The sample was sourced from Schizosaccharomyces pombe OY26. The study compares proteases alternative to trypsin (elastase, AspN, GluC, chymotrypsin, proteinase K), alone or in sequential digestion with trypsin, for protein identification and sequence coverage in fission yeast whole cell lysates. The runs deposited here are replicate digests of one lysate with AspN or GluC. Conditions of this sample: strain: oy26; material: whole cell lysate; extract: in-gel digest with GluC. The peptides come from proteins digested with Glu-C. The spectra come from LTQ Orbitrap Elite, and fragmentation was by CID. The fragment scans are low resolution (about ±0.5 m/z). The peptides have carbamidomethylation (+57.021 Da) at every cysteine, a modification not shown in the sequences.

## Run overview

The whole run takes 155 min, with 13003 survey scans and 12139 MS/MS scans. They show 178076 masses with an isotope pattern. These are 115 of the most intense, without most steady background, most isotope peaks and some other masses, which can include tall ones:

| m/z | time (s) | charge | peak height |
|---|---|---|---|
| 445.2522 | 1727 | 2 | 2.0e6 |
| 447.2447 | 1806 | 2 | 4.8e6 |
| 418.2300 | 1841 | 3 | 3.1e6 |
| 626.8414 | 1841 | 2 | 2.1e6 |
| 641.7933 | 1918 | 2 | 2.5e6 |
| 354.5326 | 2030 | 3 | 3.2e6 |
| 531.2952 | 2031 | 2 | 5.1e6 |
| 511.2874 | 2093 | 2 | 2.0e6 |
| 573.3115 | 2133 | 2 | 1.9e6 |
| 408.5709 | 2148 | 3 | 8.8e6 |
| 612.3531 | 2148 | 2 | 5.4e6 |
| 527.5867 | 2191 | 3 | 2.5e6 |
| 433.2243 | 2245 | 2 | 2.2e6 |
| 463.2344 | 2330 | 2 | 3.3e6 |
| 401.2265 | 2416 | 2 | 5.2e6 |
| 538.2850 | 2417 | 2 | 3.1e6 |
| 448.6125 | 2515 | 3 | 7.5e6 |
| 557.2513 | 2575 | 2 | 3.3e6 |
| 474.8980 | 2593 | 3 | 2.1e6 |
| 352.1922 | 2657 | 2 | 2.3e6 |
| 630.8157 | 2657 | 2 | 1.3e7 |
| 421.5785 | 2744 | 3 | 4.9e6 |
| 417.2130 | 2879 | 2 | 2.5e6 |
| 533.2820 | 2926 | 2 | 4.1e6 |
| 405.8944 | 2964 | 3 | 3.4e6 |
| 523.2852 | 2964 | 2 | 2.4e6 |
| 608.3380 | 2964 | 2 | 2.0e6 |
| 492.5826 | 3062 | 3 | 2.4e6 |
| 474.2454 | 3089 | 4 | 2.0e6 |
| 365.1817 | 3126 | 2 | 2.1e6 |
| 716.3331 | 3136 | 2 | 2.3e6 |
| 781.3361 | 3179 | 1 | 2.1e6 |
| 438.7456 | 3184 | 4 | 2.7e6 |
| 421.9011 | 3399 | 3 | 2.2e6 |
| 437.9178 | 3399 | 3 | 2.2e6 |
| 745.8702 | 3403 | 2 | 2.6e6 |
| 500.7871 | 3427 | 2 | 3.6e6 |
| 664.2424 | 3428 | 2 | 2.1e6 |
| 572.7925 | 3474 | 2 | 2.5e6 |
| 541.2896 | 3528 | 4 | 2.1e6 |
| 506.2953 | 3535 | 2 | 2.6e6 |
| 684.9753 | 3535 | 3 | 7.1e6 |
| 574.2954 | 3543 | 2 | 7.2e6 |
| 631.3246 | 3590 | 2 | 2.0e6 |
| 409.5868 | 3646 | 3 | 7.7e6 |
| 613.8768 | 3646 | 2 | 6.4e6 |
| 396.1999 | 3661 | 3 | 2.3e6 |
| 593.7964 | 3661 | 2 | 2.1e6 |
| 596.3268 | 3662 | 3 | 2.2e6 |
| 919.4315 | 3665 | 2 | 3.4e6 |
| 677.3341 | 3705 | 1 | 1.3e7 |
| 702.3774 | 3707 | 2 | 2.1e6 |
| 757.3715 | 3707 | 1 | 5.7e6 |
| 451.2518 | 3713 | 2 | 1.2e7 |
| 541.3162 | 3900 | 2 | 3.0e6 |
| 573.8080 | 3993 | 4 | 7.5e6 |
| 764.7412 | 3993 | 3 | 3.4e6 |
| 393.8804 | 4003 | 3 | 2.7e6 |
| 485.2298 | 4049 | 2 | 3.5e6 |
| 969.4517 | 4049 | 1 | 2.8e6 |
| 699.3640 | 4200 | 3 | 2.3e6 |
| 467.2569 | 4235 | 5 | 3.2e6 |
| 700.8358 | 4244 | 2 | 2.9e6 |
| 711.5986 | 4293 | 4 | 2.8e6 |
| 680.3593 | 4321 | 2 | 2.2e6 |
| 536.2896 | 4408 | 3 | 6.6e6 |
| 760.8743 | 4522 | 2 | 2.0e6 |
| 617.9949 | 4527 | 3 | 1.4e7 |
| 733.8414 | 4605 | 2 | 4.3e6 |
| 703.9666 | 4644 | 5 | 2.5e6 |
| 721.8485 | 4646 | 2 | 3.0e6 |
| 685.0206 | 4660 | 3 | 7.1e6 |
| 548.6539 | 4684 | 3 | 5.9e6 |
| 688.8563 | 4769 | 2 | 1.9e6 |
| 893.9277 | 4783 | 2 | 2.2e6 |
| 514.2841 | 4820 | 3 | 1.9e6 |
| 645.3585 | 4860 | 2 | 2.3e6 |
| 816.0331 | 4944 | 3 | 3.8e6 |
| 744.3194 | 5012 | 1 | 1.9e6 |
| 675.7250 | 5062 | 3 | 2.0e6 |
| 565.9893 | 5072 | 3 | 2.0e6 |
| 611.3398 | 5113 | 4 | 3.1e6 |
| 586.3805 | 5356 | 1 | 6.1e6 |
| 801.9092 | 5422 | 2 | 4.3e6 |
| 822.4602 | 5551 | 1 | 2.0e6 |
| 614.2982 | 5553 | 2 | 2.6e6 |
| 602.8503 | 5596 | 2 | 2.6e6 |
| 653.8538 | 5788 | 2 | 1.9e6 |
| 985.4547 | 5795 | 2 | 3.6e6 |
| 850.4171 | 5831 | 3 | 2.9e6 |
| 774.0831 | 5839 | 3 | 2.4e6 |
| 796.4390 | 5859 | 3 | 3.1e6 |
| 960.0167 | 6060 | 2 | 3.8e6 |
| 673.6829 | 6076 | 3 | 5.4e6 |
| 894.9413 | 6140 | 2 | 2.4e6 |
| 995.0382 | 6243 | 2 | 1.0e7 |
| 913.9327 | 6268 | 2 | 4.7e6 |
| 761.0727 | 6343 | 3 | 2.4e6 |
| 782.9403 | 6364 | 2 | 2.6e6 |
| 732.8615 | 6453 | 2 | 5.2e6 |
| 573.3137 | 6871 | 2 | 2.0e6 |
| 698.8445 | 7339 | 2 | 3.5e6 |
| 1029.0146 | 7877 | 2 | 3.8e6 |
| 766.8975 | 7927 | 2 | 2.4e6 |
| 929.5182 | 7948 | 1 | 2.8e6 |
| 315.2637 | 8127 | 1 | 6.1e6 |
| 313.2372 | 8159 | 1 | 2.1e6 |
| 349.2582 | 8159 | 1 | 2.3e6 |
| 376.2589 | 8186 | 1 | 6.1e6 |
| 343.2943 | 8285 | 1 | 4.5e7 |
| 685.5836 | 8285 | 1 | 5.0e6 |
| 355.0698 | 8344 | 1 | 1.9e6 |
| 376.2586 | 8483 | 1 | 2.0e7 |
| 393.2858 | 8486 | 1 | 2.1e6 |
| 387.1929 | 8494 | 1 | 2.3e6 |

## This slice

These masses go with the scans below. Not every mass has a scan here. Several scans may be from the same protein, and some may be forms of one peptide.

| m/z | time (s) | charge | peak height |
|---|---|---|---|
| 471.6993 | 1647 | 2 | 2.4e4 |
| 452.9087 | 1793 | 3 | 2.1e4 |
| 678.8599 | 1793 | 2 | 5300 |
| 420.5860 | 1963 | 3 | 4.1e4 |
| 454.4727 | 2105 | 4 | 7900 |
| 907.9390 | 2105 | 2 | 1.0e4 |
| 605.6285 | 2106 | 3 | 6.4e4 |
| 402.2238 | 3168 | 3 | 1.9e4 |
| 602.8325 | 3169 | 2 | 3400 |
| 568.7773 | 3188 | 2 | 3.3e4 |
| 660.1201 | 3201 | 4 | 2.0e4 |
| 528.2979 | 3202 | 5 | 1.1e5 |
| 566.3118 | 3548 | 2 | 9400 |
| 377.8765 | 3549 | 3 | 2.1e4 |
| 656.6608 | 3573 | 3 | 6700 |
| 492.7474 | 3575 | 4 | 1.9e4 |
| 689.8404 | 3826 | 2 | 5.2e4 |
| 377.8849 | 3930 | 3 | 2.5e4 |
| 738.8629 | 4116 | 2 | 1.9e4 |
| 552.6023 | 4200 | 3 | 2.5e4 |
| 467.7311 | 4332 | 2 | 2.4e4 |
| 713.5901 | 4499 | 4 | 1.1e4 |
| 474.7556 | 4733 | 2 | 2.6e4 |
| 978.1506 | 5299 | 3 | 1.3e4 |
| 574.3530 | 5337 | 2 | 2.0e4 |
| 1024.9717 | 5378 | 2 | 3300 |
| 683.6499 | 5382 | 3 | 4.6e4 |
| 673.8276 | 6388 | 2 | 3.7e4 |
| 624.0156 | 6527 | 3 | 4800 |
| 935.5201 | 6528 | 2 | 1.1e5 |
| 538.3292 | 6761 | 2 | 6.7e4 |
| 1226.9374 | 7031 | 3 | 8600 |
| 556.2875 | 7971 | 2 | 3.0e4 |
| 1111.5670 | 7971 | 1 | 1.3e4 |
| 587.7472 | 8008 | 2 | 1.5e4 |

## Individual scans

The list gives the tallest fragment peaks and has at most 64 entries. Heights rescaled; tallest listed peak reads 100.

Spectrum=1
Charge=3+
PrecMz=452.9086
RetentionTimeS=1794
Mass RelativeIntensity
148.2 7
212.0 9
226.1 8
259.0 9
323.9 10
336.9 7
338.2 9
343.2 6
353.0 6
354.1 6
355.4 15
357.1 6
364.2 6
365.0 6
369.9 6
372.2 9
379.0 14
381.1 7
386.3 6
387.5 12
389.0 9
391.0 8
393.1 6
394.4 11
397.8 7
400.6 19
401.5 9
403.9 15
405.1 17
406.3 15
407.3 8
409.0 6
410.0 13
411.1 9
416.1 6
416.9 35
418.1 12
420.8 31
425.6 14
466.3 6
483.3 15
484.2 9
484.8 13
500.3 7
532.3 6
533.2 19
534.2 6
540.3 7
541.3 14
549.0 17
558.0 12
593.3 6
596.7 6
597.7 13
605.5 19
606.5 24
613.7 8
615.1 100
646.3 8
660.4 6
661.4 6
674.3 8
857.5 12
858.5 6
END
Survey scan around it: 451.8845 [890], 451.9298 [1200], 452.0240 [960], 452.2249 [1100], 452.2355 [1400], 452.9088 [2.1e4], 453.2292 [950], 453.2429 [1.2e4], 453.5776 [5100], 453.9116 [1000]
Fragment assignments:
y1+: 148.2
y3+: 405.1
y4+: 533.2
y5+: 646.3
y5++: 323.9
y7+: 857.5
y9++: 558.0
y10++: 615.1
b4+: 500.3
b10++: 605.5
y2-H2O+: 259.0
b2-NH3+: 226.1
b3-H2O+: 354.1
b4-NH3+: 483.3
b7-H2O++ or b10+++: 403.9
y4+ M+1: 534.2
y7+ M+1: 858.5
Peptide candidates:
* KNEQPNLKKEE	confident
Source protein: Endoribonuclease ysh1 (ysh1, O13794)

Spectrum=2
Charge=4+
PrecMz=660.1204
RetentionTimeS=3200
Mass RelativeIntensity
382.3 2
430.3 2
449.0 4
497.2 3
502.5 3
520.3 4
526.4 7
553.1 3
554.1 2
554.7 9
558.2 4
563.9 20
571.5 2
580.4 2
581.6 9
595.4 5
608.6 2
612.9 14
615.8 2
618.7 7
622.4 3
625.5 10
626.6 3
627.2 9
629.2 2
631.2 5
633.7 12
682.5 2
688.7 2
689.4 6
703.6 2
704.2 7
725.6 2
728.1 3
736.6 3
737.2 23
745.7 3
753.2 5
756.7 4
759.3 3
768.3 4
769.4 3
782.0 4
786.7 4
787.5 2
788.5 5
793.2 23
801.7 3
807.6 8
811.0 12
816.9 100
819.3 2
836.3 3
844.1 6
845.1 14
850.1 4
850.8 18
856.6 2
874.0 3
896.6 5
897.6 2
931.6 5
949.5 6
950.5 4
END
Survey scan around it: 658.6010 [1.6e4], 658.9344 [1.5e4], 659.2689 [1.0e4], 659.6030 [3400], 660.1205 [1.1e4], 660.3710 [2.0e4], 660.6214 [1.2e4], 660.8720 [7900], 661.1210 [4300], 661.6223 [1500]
Fragment assignments:
y5+: 430.3
y9+: 949.5
b6+: 682.5
b8+: 896.6
b15++: 845.1
b15+++: 563.9
b21+++: 793.2
b22+++: 816.9
b10++ or y16+++: 581.6
b8+ M+1: 897.6
y9+ M+1: 950.5
Peptide candidates:
* RGVIQKVDQHSKQAIYTRVPAATA	confident
Source protein: Small ribosomal subunit protein eS25A (rps2502, P79009)

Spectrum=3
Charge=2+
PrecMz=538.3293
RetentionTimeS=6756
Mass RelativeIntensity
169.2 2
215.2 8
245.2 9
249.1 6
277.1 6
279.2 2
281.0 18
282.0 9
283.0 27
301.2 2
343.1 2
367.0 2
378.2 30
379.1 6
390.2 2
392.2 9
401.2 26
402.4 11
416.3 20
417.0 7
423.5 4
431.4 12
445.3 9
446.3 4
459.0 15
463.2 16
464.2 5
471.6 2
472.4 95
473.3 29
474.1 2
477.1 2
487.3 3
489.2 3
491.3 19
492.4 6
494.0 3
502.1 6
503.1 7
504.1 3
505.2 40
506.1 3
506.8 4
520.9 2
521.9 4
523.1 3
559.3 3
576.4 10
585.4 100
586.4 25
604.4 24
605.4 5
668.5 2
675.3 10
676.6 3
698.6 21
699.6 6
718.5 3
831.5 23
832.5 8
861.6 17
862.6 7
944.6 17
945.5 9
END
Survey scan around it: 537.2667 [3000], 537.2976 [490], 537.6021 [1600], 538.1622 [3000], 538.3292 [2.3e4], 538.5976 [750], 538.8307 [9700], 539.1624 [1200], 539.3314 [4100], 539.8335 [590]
Fragment assignments:
y2+: 245.2
y3+: 401.2
y4+: 472.4
y5+: 585.4
y6+: 698.6
y7+: 861.6
y7++: 431.4
b2+: 215.2
b3+: 378.2
b4+: 491.3
b5+: 604.4
b6+: 675.3
b7+: 831.5
b7++: 416.3
b8+: 944.6
a4+: 463.2
a5+: 576.4
b3+ M+1: 379.1
b4+ M+1: 492.4
y5+ M+1: 586.4
b5+ M+1: 605.4
y6+ M+1: 699.6
b7+ M+1: 832.5
y7+ M+1: 862.6
b8+ M+1: 945.5
Peptide candidates:
* VDYLLARLL	confident
Source protein: Chorismate mutase (aro7, O13739)

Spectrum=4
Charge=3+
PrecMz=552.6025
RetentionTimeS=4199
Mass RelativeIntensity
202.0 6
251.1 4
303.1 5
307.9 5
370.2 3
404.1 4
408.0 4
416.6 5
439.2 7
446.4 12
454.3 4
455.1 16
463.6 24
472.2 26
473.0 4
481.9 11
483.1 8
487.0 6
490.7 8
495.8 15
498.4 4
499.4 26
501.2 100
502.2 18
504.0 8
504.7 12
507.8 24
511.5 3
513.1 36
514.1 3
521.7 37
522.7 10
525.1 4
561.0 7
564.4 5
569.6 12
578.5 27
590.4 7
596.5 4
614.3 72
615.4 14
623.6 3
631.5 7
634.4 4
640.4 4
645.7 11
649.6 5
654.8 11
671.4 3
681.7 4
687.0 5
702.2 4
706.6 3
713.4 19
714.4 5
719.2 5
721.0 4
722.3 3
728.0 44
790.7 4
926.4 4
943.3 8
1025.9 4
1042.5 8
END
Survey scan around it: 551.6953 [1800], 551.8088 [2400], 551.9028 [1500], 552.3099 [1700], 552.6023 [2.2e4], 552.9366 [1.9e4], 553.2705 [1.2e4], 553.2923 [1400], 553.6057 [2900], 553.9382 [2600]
Fragment assignments:
y2+: 303.1
y3+: 404.1
y4+: 501.2
y4++: 251.1
y5+: 614.3
y6+: 713.4
y10++: 590.4
y11++: 654.8
y12++: 728.0
b2+: 202.0
b8+: 943.3
b8++: 472.2
b10++: 578.5
y4-H2O+: 483.1
b8-NH3+: 926.4
y9++ or b9++: 521.7
b10-H2O++ or b10-NH3++: 569.6
y4+ M+1: 502.2
y5+ M+1: 615.4
y6+ M+1: 714.4
Peptide candidates:
* SNFQHSNQVIPTHF	confident
Source protein: Meiotically up-regulated gene 35 protein (mug35, O94435)

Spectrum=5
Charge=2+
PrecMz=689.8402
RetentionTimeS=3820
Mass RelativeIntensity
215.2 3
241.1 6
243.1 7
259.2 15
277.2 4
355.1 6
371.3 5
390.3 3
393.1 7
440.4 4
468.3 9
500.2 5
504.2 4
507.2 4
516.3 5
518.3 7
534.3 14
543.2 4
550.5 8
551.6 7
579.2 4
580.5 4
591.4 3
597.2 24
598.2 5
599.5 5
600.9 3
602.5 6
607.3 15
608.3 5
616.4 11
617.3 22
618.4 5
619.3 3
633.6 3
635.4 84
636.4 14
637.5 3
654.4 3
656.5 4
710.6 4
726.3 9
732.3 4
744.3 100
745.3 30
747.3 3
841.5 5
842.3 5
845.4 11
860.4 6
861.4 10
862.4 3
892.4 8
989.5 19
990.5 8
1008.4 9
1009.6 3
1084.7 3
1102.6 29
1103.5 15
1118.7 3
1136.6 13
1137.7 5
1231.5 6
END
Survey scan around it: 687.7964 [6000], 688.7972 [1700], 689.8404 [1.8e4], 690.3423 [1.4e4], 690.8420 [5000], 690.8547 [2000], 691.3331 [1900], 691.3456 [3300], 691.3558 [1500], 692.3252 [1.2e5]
Fragment assignments:
y2+: 277.2
y4+: 518.3
y6+: 744.3
y7+: 845.4
y8+: 1008.4
y9+: 1136.6
b2+: 243.1
b3+: 371.3
b4+: 534.3
b5+: 635.4
b6+: 732.3
b7+: 861.4
b8+: 989.5
b9+: 1102.6
b10+: 1231.5
b10++: 616.4
y4-H2O+: 500.2
y6-H2O+: 726.3
b4-H2O+: 516.3
b5-H2O+: 617.3
a2+: 215.2
a5+ or b10-H2O++: 607.3
b5+ M+1: 636.4
y6+ M+1: 745.3
b7+ M+1: 862.4
y8+ M+1: 1009.6
b9+ M+1: 1103.5
y9+ M+1: 1137.7
Peptide candidates:
* IEKYTPEQIEE	confident
Source protein: Glutathione synthetase large chain (gsa1, P35669)

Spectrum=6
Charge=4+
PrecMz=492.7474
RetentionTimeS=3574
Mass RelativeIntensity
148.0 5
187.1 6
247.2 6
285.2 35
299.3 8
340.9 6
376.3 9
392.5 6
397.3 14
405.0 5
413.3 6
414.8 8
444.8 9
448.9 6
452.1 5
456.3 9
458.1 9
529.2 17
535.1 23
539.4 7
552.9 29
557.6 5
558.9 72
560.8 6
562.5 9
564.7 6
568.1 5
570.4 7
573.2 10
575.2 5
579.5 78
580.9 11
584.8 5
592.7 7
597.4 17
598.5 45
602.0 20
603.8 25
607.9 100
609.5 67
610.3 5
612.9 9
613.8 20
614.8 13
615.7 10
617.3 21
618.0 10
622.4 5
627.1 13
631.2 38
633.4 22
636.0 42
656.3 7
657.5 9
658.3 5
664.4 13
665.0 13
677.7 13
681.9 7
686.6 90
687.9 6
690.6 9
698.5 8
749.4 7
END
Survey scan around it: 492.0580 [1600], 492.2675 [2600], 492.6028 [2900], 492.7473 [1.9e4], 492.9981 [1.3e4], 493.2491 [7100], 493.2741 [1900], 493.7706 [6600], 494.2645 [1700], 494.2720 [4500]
Fragment assignments:
y1+: 148.0
y10++: 579.5
y11++: 636.0
y12++: 686.6
y12+++: 458.1
y16+++: 609.5
b4+: 413.3
b6+: 597.4
b6++: 299.3
b7+: 698.5
b16+++: 558.9
b17+++: 607.9
a5+: 456.3
Peptide candidates:
* AANRAITLGDRNPHDAFE	confident
Source protein: Putative coatomer subunit alpha (SPBPJ4664.04, Q96WV5)

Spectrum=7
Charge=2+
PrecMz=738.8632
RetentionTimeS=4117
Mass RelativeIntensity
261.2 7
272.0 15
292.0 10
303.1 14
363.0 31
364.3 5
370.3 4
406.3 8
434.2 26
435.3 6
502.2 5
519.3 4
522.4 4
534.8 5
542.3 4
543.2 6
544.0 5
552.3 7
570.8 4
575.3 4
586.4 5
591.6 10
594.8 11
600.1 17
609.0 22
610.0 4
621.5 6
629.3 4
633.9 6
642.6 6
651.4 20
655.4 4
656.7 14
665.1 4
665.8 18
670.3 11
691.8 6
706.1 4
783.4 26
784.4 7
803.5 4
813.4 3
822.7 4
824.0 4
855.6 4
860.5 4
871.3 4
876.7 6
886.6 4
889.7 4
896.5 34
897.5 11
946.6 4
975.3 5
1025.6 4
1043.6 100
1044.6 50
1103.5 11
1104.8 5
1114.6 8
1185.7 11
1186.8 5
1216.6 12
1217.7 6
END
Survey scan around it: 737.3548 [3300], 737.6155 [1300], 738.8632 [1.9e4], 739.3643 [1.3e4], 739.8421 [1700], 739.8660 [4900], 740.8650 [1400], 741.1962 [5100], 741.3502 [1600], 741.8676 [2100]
Fragment assignments:
y2+: 261.2
y4+: 502.2
y9+: 946.6
y10+: 1043.6
y10++: 522.4
y11+: 1114.6
y12+: 1185.7
b2+: 292.0
b3+: 363.0
b4+: 434.2
b8+: 803.5
b10+: 975.3
b11+: 1103.5
b12+: 1216.6
b12++: 609.0
y10-H2O+: 1025.6
a4+: 406.3
b4+ M+1: 435.3
y10+ M+1: 1044.6
y12+ M+1: 1186.8
b12+ M+1: 1217.7
Peptide candidates:
* MCAAPGSKTAQLLE	tentative
* MCAAPGSKTAQLIE	tentative
I/L variants: identical fragment masses.
Source protein: Multisite-specific tRNA:(cytosine-C(5))-methyltransferase trm4a (trm4a, Q9HGQ2) (or a close relative)

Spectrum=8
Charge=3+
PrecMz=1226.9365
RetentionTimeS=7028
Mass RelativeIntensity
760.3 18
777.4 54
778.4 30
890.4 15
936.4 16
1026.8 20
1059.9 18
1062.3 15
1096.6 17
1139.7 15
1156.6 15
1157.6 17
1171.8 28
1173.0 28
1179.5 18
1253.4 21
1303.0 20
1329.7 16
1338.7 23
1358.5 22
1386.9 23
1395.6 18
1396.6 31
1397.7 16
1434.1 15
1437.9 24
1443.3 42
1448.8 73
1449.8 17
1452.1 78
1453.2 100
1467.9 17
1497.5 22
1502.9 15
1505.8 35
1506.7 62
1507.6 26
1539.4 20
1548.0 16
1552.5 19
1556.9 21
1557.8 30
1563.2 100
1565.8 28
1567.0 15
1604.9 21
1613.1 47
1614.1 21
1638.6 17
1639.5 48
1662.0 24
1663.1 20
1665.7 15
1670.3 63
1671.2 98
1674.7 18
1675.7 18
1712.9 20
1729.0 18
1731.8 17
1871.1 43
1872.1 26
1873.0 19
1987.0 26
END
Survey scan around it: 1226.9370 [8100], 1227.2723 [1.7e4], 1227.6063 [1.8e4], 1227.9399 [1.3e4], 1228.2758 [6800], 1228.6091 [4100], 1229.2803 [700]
Fragment assignments: no assignments
Peptide candidates: not identified

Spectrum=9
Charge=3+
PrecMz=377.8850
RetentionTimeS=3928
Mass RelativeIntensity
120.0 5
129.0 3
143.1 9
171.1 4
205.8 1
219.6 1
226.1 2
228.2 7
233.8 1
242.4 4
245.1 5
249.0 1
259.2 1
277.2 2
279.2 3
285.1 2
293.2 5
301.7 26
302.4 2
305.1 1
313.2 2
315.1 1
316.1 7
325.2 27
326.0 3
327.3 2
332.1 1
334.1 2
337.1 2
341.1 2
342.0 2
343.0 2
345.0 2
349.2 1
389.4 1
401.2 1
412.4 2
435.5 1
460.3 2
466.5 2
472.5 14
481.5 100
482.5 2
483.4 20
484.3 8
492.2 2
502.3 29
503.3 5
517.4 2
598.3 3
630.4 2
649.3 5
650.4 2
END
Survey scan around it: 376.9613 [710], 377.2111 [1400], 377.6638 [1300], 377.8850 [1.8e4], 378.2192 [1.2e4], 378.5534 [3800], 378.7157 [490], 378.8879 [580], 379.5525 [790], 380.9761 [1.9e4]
Fragment assignments:
y2+: 245.1
y4+: 502.3
y5+: 649.3
y5++: 325.2
y8++: 481.5
b2+: 171.1
b5+: 483.4
b5++: 242.4
y8-H2O++: 472.5
a2+: 143.1
immonium F: 120.0
b5+ M+1: 484.3
y4+ M+1: 503.3
y5+ M+1: 650.4
Peptide candidates:
* GIKLAFEKPE	confident
Source protein: Glutathione synthetase large chain (gsa1, P35669)

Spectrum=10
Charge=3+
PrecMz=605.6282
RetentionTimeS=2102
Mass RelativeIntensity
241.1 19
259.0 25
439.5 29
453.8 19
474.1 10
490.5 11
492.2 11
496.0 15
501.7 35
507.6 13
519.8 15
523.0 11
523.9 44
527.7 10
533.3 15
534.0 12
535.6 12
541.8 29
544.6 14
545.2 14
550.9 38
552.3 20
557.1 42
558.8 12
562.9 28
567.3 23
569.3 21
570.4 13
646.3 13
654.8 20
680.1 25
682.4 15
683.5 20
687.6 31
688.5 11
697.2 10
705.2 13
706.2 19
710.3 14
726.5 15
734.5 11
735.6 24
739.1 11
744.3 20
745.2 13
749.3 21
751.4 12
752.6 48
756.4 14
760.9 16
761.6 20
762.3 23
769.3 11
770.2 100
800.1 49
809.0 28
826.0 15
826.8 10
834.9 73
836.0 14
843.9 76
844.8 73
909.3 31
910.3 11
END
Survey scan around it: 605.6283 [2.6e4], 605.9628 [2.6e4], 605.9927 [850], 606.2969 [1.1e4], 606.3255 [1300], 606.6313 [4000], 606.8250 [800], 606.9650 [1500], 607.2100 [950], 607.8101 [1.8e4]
Fragment assignments:
y6+: 749.3
y7+: 909.3
y8++: 523.9
y9++: 567.3
y12++: 744.3
y14++: 843.9
b5+: 569.3
b6+: 682.4
b8++: 453.8
b11++: 654.8
b13++: 770.2
b14++: 834.9
b5-NH3+: 552.3
y7+ M+1: 910.3
Peptide candidates:
* KAQQILSHCNKTEEE	confident
Source protein: Putative coatomer subunit alpha (SPBPJ4664.04, Q96WV5)

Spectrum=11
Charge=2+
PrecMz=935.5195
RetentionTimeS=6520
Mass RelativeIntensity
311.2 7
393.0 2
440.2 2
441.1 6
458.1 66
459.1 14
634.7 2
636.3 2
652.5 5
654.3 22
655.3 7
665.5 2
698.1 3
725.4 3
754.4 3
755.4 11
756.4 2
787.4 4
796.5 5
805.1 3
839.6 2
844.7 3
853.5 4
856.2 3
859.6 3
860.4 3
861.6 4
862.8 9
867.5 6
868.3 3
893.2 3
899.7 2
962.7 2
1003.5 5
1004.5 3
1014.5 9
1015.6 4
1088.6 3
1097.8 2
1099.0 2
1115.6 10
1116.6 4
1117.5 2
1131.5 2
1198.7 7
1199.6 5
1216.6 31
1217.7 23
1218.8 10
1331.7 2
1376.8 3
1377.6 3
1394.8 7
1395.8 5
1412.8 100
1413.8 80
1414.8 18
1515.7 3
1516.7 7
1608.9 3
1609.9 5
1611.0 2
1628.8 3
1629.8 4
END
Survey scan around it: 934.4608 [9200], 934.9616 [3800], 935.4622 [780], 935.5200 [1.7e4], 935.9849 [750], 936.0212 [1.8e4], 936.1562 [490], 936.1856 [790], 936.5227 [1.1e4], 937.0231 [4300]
Fragment assignments:
y4+: 458.1
y6+: 654.3
y7+: 755.4
y8+: 856.2
y9+: 1003.5
y13+: 1331.7
y15+: 1515.7
y16+: 1628.8
b6+: 652.5
b8+: 796.5
b9+: 867.5
b10+: 1014.5
b11+: 1115.6
b12+: 1216.6
b14+: 1412.8
b16+: 1608.9
y4-H2O+: 440.2
y6-H2O+: 636.3
b11-H2O+: 1097.8
b12-H2O+: 1198.7
b14-H2O+: 1394.8
y4+ M+1: 459.1
y6+ M+1: 655.3
y7+ M+1: 756.4
y9+ M+1: 1004.5
b10+ M+1: 1015.6
b11+ M+1: 1116.6
b12+ M+1: 1217.7
b14+ M+1: 1413.8
Peptide candidates:
* IKLPSLGSAFTTPVPVNE	confident
Source protein: Putative coatomer subunit alpha (SPBPJ4664.04, Q96WV5)

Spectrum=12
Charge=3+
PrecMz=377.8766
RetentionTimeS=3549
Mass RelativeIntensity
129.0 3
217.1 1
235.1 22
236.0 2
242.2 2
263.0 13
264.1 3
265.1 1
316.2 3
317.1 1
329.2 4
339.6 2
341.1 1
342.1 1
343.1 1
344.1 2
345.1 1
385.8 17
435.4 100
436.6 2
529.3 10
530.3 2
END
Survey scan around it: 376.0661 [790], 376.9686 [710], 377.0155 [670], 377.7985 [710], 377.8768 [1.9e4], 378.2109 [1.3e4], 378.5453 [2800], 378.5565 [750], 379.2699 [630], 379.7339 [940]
Fragment assignments:
y4+: 529.3
y5++: 329.2
y6++: 385.8
y7++: 435.4
b2+: 263.0
a2+: 235.1
y4+ M+1: 530.3
Peptide candidates:
* DFVLKPQRE	confident
Source protein: Glutathione synthetase large chain (gsa1, P35669)

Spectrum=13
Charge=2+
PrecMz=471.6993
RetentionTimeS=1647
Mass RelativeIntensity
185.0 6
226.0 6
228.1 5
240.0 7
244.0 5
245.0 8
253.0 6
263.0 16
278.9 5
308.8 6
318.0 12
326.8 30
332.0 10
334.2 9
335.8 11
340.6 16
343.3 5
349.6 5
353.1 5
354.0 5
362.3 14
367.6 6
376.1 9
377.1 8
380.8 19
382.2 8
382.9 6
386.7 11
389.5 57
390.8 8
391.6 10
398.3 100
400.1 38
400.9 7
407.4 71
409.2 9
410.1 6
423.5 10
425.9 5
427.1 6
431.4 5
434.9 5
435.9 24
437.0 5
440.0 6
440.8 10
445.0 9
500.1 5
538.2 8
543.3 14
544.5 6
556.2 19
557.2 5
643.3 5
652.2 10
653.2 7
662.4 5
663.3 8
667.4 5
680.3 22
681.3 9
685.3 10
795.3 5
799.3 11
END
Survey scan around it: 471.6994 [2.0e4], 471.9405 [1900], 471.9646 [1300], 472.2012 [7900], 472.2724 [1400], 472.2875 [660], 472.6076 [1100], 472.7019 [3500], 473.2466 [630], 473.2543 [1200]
Fragment assignments:
y2+: 263.0
y3+: 400.1
y4+: 556.2
y5+: 685.3
y6+: 799.3
b4+: 543.3
b5+: 680.3
b5++: 340.6
b6+: 795.3
b6++: 398.3
y3-H2O+: 382.2
y4-H2O+: 538.2
b2-H2O+: 240.0
b5-NH3+: 663.3
y4+ M+1: 557.2
b5+ M+1: 681.3
Peptide candidates:
* [Acetyl]-TNERHDE	confident
Source protein: Meiotically up-regulated gene 35 protein (mug35, O94435)

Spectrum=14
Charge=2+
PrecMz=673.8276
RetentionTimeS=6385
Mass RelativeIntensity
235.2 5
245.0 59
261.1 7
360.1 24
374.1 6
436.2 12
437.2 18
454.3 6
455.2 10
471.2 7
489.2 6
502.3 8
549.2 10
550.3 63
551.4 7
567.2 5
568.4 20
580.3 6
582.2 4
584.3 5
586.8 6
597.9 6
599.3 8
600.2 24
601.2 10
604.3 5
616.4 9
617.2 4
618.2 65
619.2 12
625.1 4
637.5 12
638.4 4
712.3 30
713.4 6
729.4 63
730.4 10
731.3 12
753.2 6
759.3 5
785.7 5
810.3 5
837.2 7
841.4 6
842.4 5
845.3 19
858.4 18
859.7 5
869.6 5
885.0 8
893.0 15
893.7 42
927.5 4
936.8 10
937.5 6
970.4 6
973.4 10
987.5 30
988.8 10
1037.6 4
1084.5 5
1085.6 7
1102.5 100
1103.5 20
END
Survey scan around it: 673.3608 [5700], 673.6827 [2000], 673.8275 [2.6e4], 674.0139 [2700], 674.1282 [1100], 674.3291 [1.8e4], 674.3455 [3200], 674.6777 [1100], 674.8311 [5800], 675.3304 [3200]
Fragment assignments:
y2+: 245.0
y3+: 360.1
y4+: 489.2
y5+: 618.2
y6+: 731.3
y7+: 845.3
y8+: 973.4
b2+: 261.1
b3+: 374.1
b4+: 502.3
b5+: 616.4
b6+: 729.4
b7+: 858.4
b8+: 987.5
b9+: 1102.5
y4-H2O+: 471.2
b5-NH3+: 599.3
b6-NH3+: 712.3
b7-NH3+: 841.4
b8-NH3+: 970.4
b9-H2O+: 1084.5
b9-NH3+: 1085.6
b5+ M+1: 617.2
y5+ M+1: 619.2
b6+ M+1: 730.4
b9+ M+1: 1103.5
Peptide candidates:
* LFLQNLEEDPE	confident
Source protein: 60S ribosomal export protein nmd3 (nmd3, Q09817)

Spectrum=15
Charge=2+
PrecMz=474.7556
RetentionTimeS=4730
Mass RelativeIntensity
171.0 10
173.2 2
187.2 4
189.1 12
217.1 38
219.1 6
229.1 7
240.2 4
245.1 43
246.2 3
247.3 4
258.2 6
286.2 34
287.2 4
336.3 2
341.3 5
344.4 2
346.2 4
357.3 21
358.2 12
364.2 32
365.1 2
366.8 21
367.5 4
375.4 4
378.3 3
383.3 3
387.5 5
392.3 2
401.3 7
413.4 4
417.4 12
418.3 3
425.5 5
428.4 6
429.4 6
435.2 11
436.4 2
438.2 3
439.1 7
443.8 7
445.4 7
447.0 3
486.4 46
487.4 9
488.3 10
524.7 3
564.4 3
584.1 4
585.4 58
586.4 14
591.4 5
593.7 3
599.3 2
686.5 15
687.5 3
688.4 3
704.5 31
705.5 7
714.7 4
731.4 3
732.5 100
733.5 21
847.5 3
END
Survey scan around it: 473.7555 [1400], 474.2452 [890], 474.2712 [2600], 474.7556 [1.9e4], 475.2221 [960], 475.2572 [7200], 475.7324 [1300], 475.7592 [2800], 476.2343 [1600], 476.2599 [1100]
Fragment assignments:
y2+: 245.1
y3+: 358.2
y4+: 486.4
y5+: 585.4
y6+: 732.5
y6++: 366.8
y7+: 847.5
b2+: 217.1
b3+: 364.2
b5+: 591.4
b6+: 704.5
b3-H2O+: 346.2
b6-H2O+: 686.5
a2+: 189.1
a3+: 336.3
b3+ M+1: 365.1
y4+ M+1: 487.4
y5+ M+1: 586.4
b6+ M+1: 705.5
y6+ M+1: 733.5
Peptide candidates:
* TDFVKLPE	confident
Source protein: Probable mannosyl-oligosaccharide glucosidase (SPAC6G10.09, O14255)

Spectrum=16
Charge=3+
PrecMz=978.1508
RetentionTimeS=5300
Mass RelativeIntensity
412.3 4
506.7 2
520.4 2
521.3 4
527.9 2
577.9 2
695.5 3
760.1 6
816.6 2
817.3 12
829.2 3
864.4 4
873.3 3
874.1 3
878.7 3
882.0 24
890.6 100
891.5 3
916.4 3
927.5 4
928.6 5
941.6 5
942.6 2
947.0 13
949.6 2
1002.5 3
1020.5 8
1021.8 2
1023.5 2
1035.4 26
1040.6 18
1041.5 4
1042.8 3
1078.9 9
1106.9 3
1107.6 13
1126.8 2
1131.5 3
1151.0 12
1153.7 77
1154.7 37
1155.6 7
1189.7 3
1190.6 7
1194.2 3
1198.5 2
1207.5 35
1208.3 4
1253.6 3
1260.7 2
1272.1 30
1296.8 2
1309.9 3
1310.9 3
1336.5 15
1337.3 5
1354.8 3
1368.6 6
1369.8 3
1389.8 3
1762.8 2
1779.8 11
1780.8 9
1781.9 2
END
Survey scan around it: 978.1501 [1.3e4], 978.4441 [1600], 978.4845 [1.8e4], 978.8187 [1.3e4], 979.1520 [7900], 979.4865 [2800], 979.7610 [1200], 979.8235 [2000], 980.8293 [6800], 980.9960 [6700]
Fragment assignments:
y8+: 864.4
y9+: 1020.5
y12+: 1368.6
y15+: 1779.8
y15++: 890.6
y16++: 947.0
y22++: 1296.8
b9+: 1040.6
b10+: 1153.7
b17++: 1035.4
b18++: 1078.9
b19++: 1107.6
b20++: 1151.0
b21++: 1207.5
b22++: 1272.1
b23++: 1336.5
y9-H2O+: 1002.5
y10-NH3+: 1131.5
y15-NH3+: 1762.8
a8+: 941.6
b9+ M+1: 1041.5
b10+ M+1: 1154.7
y12+ M+1: 1369.8
y15+ M+1: 1780.8
Peptide candidates:
* IINNVRCVAIPWQGYQRSGSLEENE	confident
Source protein: V-type proton ATPase subunit H (vma13, O14265)

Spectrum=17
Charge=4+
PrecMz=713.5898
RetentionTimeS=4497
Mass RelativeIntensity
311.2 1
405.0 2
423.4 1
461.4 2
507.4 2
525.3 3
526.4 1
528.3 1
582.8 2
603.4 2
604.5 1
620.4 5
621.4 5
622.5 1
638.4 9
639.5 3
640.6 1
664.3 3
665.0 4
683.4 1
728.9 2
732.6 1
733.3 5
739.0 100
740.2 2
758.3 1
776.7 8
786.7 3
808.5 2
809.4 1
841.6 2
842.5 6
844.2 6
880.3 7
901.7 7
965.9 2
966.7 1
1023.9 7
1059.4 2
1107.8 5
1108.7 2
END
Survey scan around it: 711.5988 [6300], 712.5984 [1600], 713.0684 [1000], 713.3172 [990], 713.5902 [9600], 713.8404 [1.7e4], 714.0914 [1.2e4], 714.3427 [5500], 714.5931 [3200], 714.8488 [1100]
Fragment assignments:
y11++: 664.3
y12++: 728.9
y13++: 786.7
y15++: 901.7
y19++: 1107.8
y19+++: 739.0
y20+++: 776.7
b5+: 525.3
b6+: 638.4
b6-H2O+: 620.4
b5+ M+1: 526.4
b6+ M+1: 639.5
Peptide candidates:
* ITNPVIPADEDDDEYQDLPAAKRHE	confident
Source protein: Multiple RNA-binding domain-containing protein 1 (mrd1, O13620)

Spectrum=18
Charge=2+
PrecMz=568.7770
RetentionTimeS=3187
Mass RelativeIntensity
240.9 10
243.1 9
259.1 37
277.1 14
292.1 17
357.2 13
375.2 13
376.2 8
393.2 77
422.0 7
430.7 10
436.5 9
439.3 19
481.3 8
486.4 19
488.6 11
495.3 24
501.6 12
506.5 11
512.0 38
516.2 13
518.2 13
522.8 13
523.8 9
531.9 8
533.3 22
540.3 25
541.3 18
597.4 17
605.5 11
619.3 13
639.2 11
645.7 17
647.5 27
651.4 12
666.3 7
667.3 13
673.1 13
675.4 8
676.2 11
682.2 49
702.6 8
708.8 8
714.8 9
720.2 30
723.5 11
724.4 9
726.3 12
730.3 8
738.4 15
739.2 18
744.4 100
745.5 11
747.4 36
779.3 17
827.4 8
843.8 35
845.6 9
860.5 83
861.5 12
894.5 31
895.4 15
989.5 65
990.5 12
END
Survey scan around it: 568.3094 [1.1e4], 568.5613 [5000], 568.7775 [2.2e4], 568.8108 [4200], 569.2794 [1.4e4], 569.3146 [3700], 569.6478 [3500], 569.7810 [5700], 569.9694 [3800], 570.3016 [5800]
Compared with scan 5, the neutral mass is about 242.13 Da lighter. Shared peaks include scan 5's y2+, y4+ and y6+. Shifted by that mass: that scan's b4+ to 292.1 (b2+ here), b5+ to 393.2 (b3+ here), b7+ to 619.3 (b5+ here), b8+ to 747.4 (b6+ here), b9+ to 860.5 (b7+ here).
Fragment assignments:
y2+: 277.1
y4+: 518.2
y6+: 744.4
b2+: 292.1
b3+: 393.2
b5+: 619.3
b6+: 747.4
b7+: 860.5
b8+: 989.5
y6-H2O+: 726.3
y7-H2O+: 827.4
b3-H2O+: 375.2
b6-NH3+: 730.3
y6+ M+1: 745.5
b7+ M+1: 861.5
Peptide candidates:
* KYTPEQIEE	confident
Source protein: Glutathione synthetase large chain (gsa1, P35669)

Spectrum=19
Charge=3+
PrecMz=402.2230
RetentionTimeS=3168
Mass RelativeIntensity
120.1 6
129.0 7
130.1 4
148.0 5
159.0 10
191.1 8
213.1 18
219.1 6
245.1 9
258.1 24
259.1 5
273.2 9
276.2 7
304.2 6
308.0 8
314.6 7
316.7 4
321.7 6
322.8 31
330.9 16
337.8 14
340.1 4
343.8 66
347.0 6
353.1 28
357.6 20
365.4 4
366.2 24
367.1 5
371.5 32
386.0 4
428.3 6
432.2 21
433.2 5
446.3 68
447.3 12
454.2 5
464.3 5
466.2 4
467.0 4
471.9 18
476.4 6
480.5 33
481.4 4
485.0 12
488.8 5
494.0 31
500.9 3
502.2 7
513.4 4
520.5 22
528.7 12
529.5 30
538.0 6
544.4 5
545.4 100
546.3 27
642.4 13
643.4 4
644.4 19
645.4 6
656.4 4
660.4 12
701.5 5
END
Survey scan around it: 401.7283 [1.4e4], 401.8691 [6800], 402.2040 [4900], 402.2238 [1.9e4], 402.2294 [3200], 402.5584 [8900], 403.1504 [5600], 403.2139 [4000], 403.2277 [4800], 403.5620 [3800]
Fragment assignments:
y1+: 148.0
y2+: 276.2
y4+: 446.3
y5+: 545.4
y5++: 273.2
y7++: 365.4
y9++: 494.0
b2+: 219.1
b4+: 476.4
b6+: 660.4
b6++: 330.9
y2-H2O+: 258.1
y4-H2O+: 428.3
y9-H2O++: 485.0
b6-H2O+: 642.4
a2+: 191.1
b10-H2O++ or y10-H2O++: 520.5
y10++ or b10++: 529.5
y4+ M+1: 447.3
y5+ M+1: 546.3
b6-H2O+ M+1: 643.4
Peptide candidates:
* FAKEPSVGIKE	confident
Source protein: DNA-directed RNA polymerases I, II, and III subunit RPABC1 (rpb5, Q09191)

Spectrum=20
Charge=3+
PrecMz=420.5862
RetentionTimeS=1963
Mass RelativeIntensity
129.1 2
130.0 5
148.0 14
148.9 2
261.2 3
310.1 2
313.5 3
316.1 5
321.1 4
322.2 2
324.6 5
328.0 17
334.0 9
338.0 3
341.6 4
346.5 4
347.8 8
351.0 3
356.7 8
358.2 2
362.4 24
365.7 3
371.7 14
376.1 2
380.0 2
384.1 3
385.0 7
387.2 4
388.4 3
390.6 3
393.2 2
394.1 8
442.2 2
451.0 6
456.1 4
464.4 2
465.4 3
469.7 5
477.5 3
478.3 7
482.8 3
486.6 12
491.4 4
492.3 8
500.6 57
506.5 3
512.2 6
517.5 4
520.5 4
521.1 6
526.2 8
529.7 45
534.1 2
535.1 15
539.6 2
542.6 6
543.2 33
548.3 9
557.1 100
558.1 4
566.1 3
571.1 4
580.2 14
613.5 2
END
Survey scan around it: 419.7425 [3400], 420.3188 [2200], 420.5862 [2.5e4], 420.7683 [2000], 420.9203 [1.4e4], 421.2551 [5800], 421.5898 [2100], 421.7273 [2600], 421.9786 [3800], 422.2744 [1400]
Fragment assignments: no assignments
Peptide candidates: none found

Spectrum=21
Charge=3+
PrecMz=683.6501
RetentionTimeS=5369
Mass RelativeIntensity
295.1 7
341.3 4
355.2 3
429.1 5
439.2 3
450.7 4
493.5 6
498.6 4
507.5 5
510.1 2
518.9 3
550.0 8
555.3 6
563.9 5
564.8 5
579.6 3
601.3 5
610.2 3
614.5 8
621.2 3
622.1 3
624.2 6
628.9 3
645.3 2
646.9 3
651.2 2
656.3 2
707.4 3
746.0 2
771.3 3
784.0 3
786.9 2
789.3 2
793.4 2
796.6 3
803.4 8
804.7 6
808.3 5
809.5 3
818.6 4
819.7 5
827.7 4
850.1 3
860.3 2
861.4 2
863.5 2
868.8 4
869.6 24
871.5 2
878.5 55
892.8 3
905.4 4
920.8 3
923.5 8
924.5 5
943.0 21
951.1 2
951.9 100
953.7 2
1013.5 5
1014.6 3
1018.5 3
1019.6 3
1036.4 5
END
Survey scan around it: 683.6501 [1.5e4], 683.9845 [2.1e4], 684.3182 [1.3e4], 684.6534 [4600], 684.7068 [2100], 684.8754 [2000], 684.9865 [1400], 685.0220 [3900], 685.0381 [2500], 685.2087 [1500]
Fragment assignments:
y2+: 295.1
y6+: 707.4
y7+: 808.3
y9+: 1036.4
b6+: 803.4
b8+: 1013.5
b16++: 951.9
b15-NH3++: 869.6
b8+ M+1: 1014.6
Peptide candidates:
* TYTHNWPLLDTSHSTFE	confident
Source protein: Putative coatomer subunit alpha (SPBPJ4664.04, Q96WV5)

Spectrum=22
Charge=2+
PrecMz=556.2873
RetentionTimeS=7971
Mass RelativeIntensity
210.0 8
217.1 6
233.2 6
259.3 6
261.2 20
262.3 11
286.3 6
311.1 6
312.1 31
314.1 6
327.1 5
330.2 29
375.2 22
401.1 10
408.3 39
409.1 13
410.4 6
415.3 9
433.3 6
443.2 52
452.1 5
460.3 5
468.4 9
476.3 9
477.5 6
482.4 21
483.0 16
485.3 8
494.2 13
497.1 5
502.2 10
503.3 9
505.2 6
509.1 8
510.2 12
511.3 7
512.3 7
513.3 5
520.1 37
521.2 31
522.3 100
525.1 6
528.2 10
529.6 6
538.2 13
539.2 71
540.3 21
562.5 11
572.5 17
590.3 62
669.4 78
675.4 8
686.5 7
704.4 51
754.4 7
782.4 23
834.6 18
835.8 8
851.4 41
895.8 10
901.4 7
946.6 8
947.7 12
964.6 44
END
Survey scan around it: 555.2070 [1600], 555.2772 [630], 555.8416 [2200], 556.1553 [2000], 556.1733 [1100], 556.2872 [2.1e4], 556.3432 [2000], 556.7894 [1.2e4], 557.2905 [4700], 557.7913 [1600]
Fragment assignments:
y2+: 261.2
y3+: 408.3
y4+: 522.3
y5+: 669.4
y6+: 782.4
b2+: 217.1
b3+: 330.2
b4+: 443.2
b5+: 590.3
b6+: 704.4
b7+: 851.4
b8+: 964.6
y4-NH3+: 505.2
b3-H2O+: 312.1
b6-H2O+: 686.5
b8-H2O+: 946.6
y3+ M+1: 409.1
Peptide candidates:
* DTIIFNFLE	confident
Source protein: Chorismate mutase (aro7, O13739)

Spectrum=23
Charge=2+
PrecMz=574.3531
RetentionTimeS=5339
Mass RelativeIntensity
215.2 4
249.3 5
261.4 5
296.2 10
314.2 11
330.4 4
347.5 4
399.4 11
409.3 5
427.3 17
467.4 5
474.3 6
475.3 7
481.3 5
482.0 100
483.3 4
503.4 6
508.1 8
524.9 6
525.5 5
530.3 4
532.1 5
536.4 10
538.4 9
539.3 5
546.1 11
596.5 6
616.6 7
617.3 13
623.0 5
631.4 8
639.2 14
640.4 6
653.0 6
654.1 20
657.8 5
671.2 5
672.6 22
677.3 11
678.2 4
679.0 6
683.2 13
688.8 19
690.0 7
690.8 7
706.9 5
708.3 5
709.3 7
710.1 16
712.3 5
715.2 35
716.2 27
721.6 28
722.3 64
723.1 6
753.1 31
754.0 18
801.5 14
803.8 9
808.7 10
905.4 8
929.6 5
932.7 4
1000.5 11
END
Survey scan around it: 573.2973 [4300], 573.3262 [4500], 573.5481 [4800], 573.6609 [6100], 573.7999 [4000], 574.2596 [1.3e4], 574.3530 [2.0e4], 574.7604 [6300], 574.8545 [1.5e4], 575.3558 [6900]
Fragment assignments: no assignments
Peptide candidates: no peptide assigned

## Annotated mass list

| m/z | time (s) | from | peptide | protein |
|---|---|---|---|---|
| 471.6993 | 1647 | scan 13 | [Acetyl]-TNERHDE | mug35 |
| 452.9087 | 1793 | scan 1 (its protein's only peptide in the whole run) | KNEQPNLKKEE | ysh1 (rests on one peptide) |
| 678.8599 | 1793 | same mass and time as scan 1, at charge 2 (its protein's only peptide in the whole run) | KNEQPNLKKEE | ysh1 (rests on one peptide) |
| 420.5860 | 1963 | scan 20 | unknown | - |
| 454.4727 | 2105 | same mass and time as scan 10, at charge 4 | KAQQILSHCNKTEEE | SPBPJ4664.04 |
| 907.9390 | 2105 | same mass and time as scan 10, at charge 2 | KAQQILSHCNKTEEE | SPBPJ4664.04 |
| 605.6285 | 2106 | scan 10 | KAQQILSHCNKTEEE | SPBPJ4664.04 |
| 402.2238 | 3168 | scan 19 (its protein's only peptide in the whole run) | FAKEPSVGIKE | rpb5 (rests on one peptide) |
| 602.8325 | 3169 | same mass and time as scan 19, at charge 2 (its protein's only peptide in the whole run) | FAKEPSVGIKE | rpb5 (rests on one peptide) |
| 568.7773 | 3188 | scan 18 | KYTPEQIEE | gsa1 |
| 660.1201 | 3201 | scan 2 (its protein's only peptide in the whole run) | RGVIQKVDQHSKQAIYTRVPAATA | rps2502 (rests on one peptide) |
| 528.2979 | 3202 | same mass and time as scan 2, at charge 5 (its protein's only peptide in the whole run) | RGVIQKVDQHSKQAIYTRVPAATA | rps2502 (rests on one peptide) |
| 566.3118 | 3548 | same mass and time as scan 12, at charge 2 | DFVLKPQRE | gsa1 |
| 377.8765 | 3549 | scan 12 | DFVLKPQRE | gsa1 |
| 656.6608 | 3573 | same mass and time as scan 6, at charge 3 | AANRAITLGDRNPHDAFE | SPBPJ4664.04 |
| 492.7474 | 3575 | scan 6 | AANRAITLGDRNPHDAFE | SPBPJ4664.04 |
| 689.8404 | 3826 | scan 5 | IEKYTPEQIEE | gsa1 |
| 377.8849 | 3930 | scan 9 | GIKLAFEKPE | gsa1 |
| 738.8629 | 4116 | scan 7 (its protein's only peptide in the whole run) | MCAAPGSKTAQLLE (I or L uncertain) | trm4a (or a close relative) (rests on one peptide) |
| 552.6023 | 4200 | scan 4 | SNFQHSNQVIPTHF | mug35 |
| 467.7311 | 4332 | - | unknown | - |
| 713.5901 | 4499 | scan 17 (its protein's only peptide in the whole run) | ITNPVIPADEDDDEYQDLPAAKRHE | mrd1 (rests on one peptide) |
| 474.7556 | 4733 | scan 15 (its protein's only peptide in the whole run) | TDFVKLPE | SPAC6G10.09 (rests on one peptide) |
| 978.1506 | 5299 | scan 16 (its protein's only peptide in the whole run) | IINNVRCVAIPWQGYQRSGSLEENE | vma13 (rests on one peptide) |
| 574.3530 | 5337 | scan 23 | unknown | - |
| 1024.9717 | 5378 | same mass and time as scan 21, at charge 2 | TYTHNWPLLDTSHSTFE | SPBPJ4664.04 |
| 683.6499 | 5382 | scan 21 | TYTHNWPLLDTSHSTFE | SPBPJ4664.04 |
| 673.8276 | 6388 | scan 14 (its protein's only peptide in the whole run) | LFLQNLEEDPE | nmd3 (rests on one peptide) |
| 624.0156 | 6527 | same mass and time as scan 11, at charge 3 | IKLPSLGSAFTTPVPVNE | SPBPJ4664.04 |
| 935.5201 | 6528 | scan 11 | IKLPSLGSAFTTPVPVNE | SPBPJ4664.04 |
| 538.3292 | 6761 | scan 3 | VDYLLARLL | aro7 |
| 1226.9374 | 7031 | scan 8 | unknown | - |
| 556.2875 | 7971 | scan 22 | DTIIFNFLE | aro7 |
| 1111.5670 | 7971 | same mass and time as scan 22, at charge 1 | DTIIFNFLE | aro7 |
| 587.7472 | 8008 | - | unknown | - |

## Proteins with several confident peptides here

- Scans 3 and 22: 2 peptides of Chorismate mutase (aro7, O13739). These scans cover residues 22-30 and 243-251 of its 251 residues.
- Scans 4 and 13: 2 peptides of Meiotically up-regulated gene 35 protein (mug35, O94435). These scans cover residues 2-8 and 221-234 of its 234 residues.
- Scans 5, 9, 12 and 18: 4 peptides of Glutathione synthetase large chain (gsa1, P35669). These scans cover residues 3-13 and 373-391 of its 498 residues.
- Scans 6, 10, 11 and 21: 4 peptides of Putative coatomer subunit alpha (SPBPJ4664.04, Q96WV5). These scans cover residues 777-826 and 1127-1144 of its 1207 residues.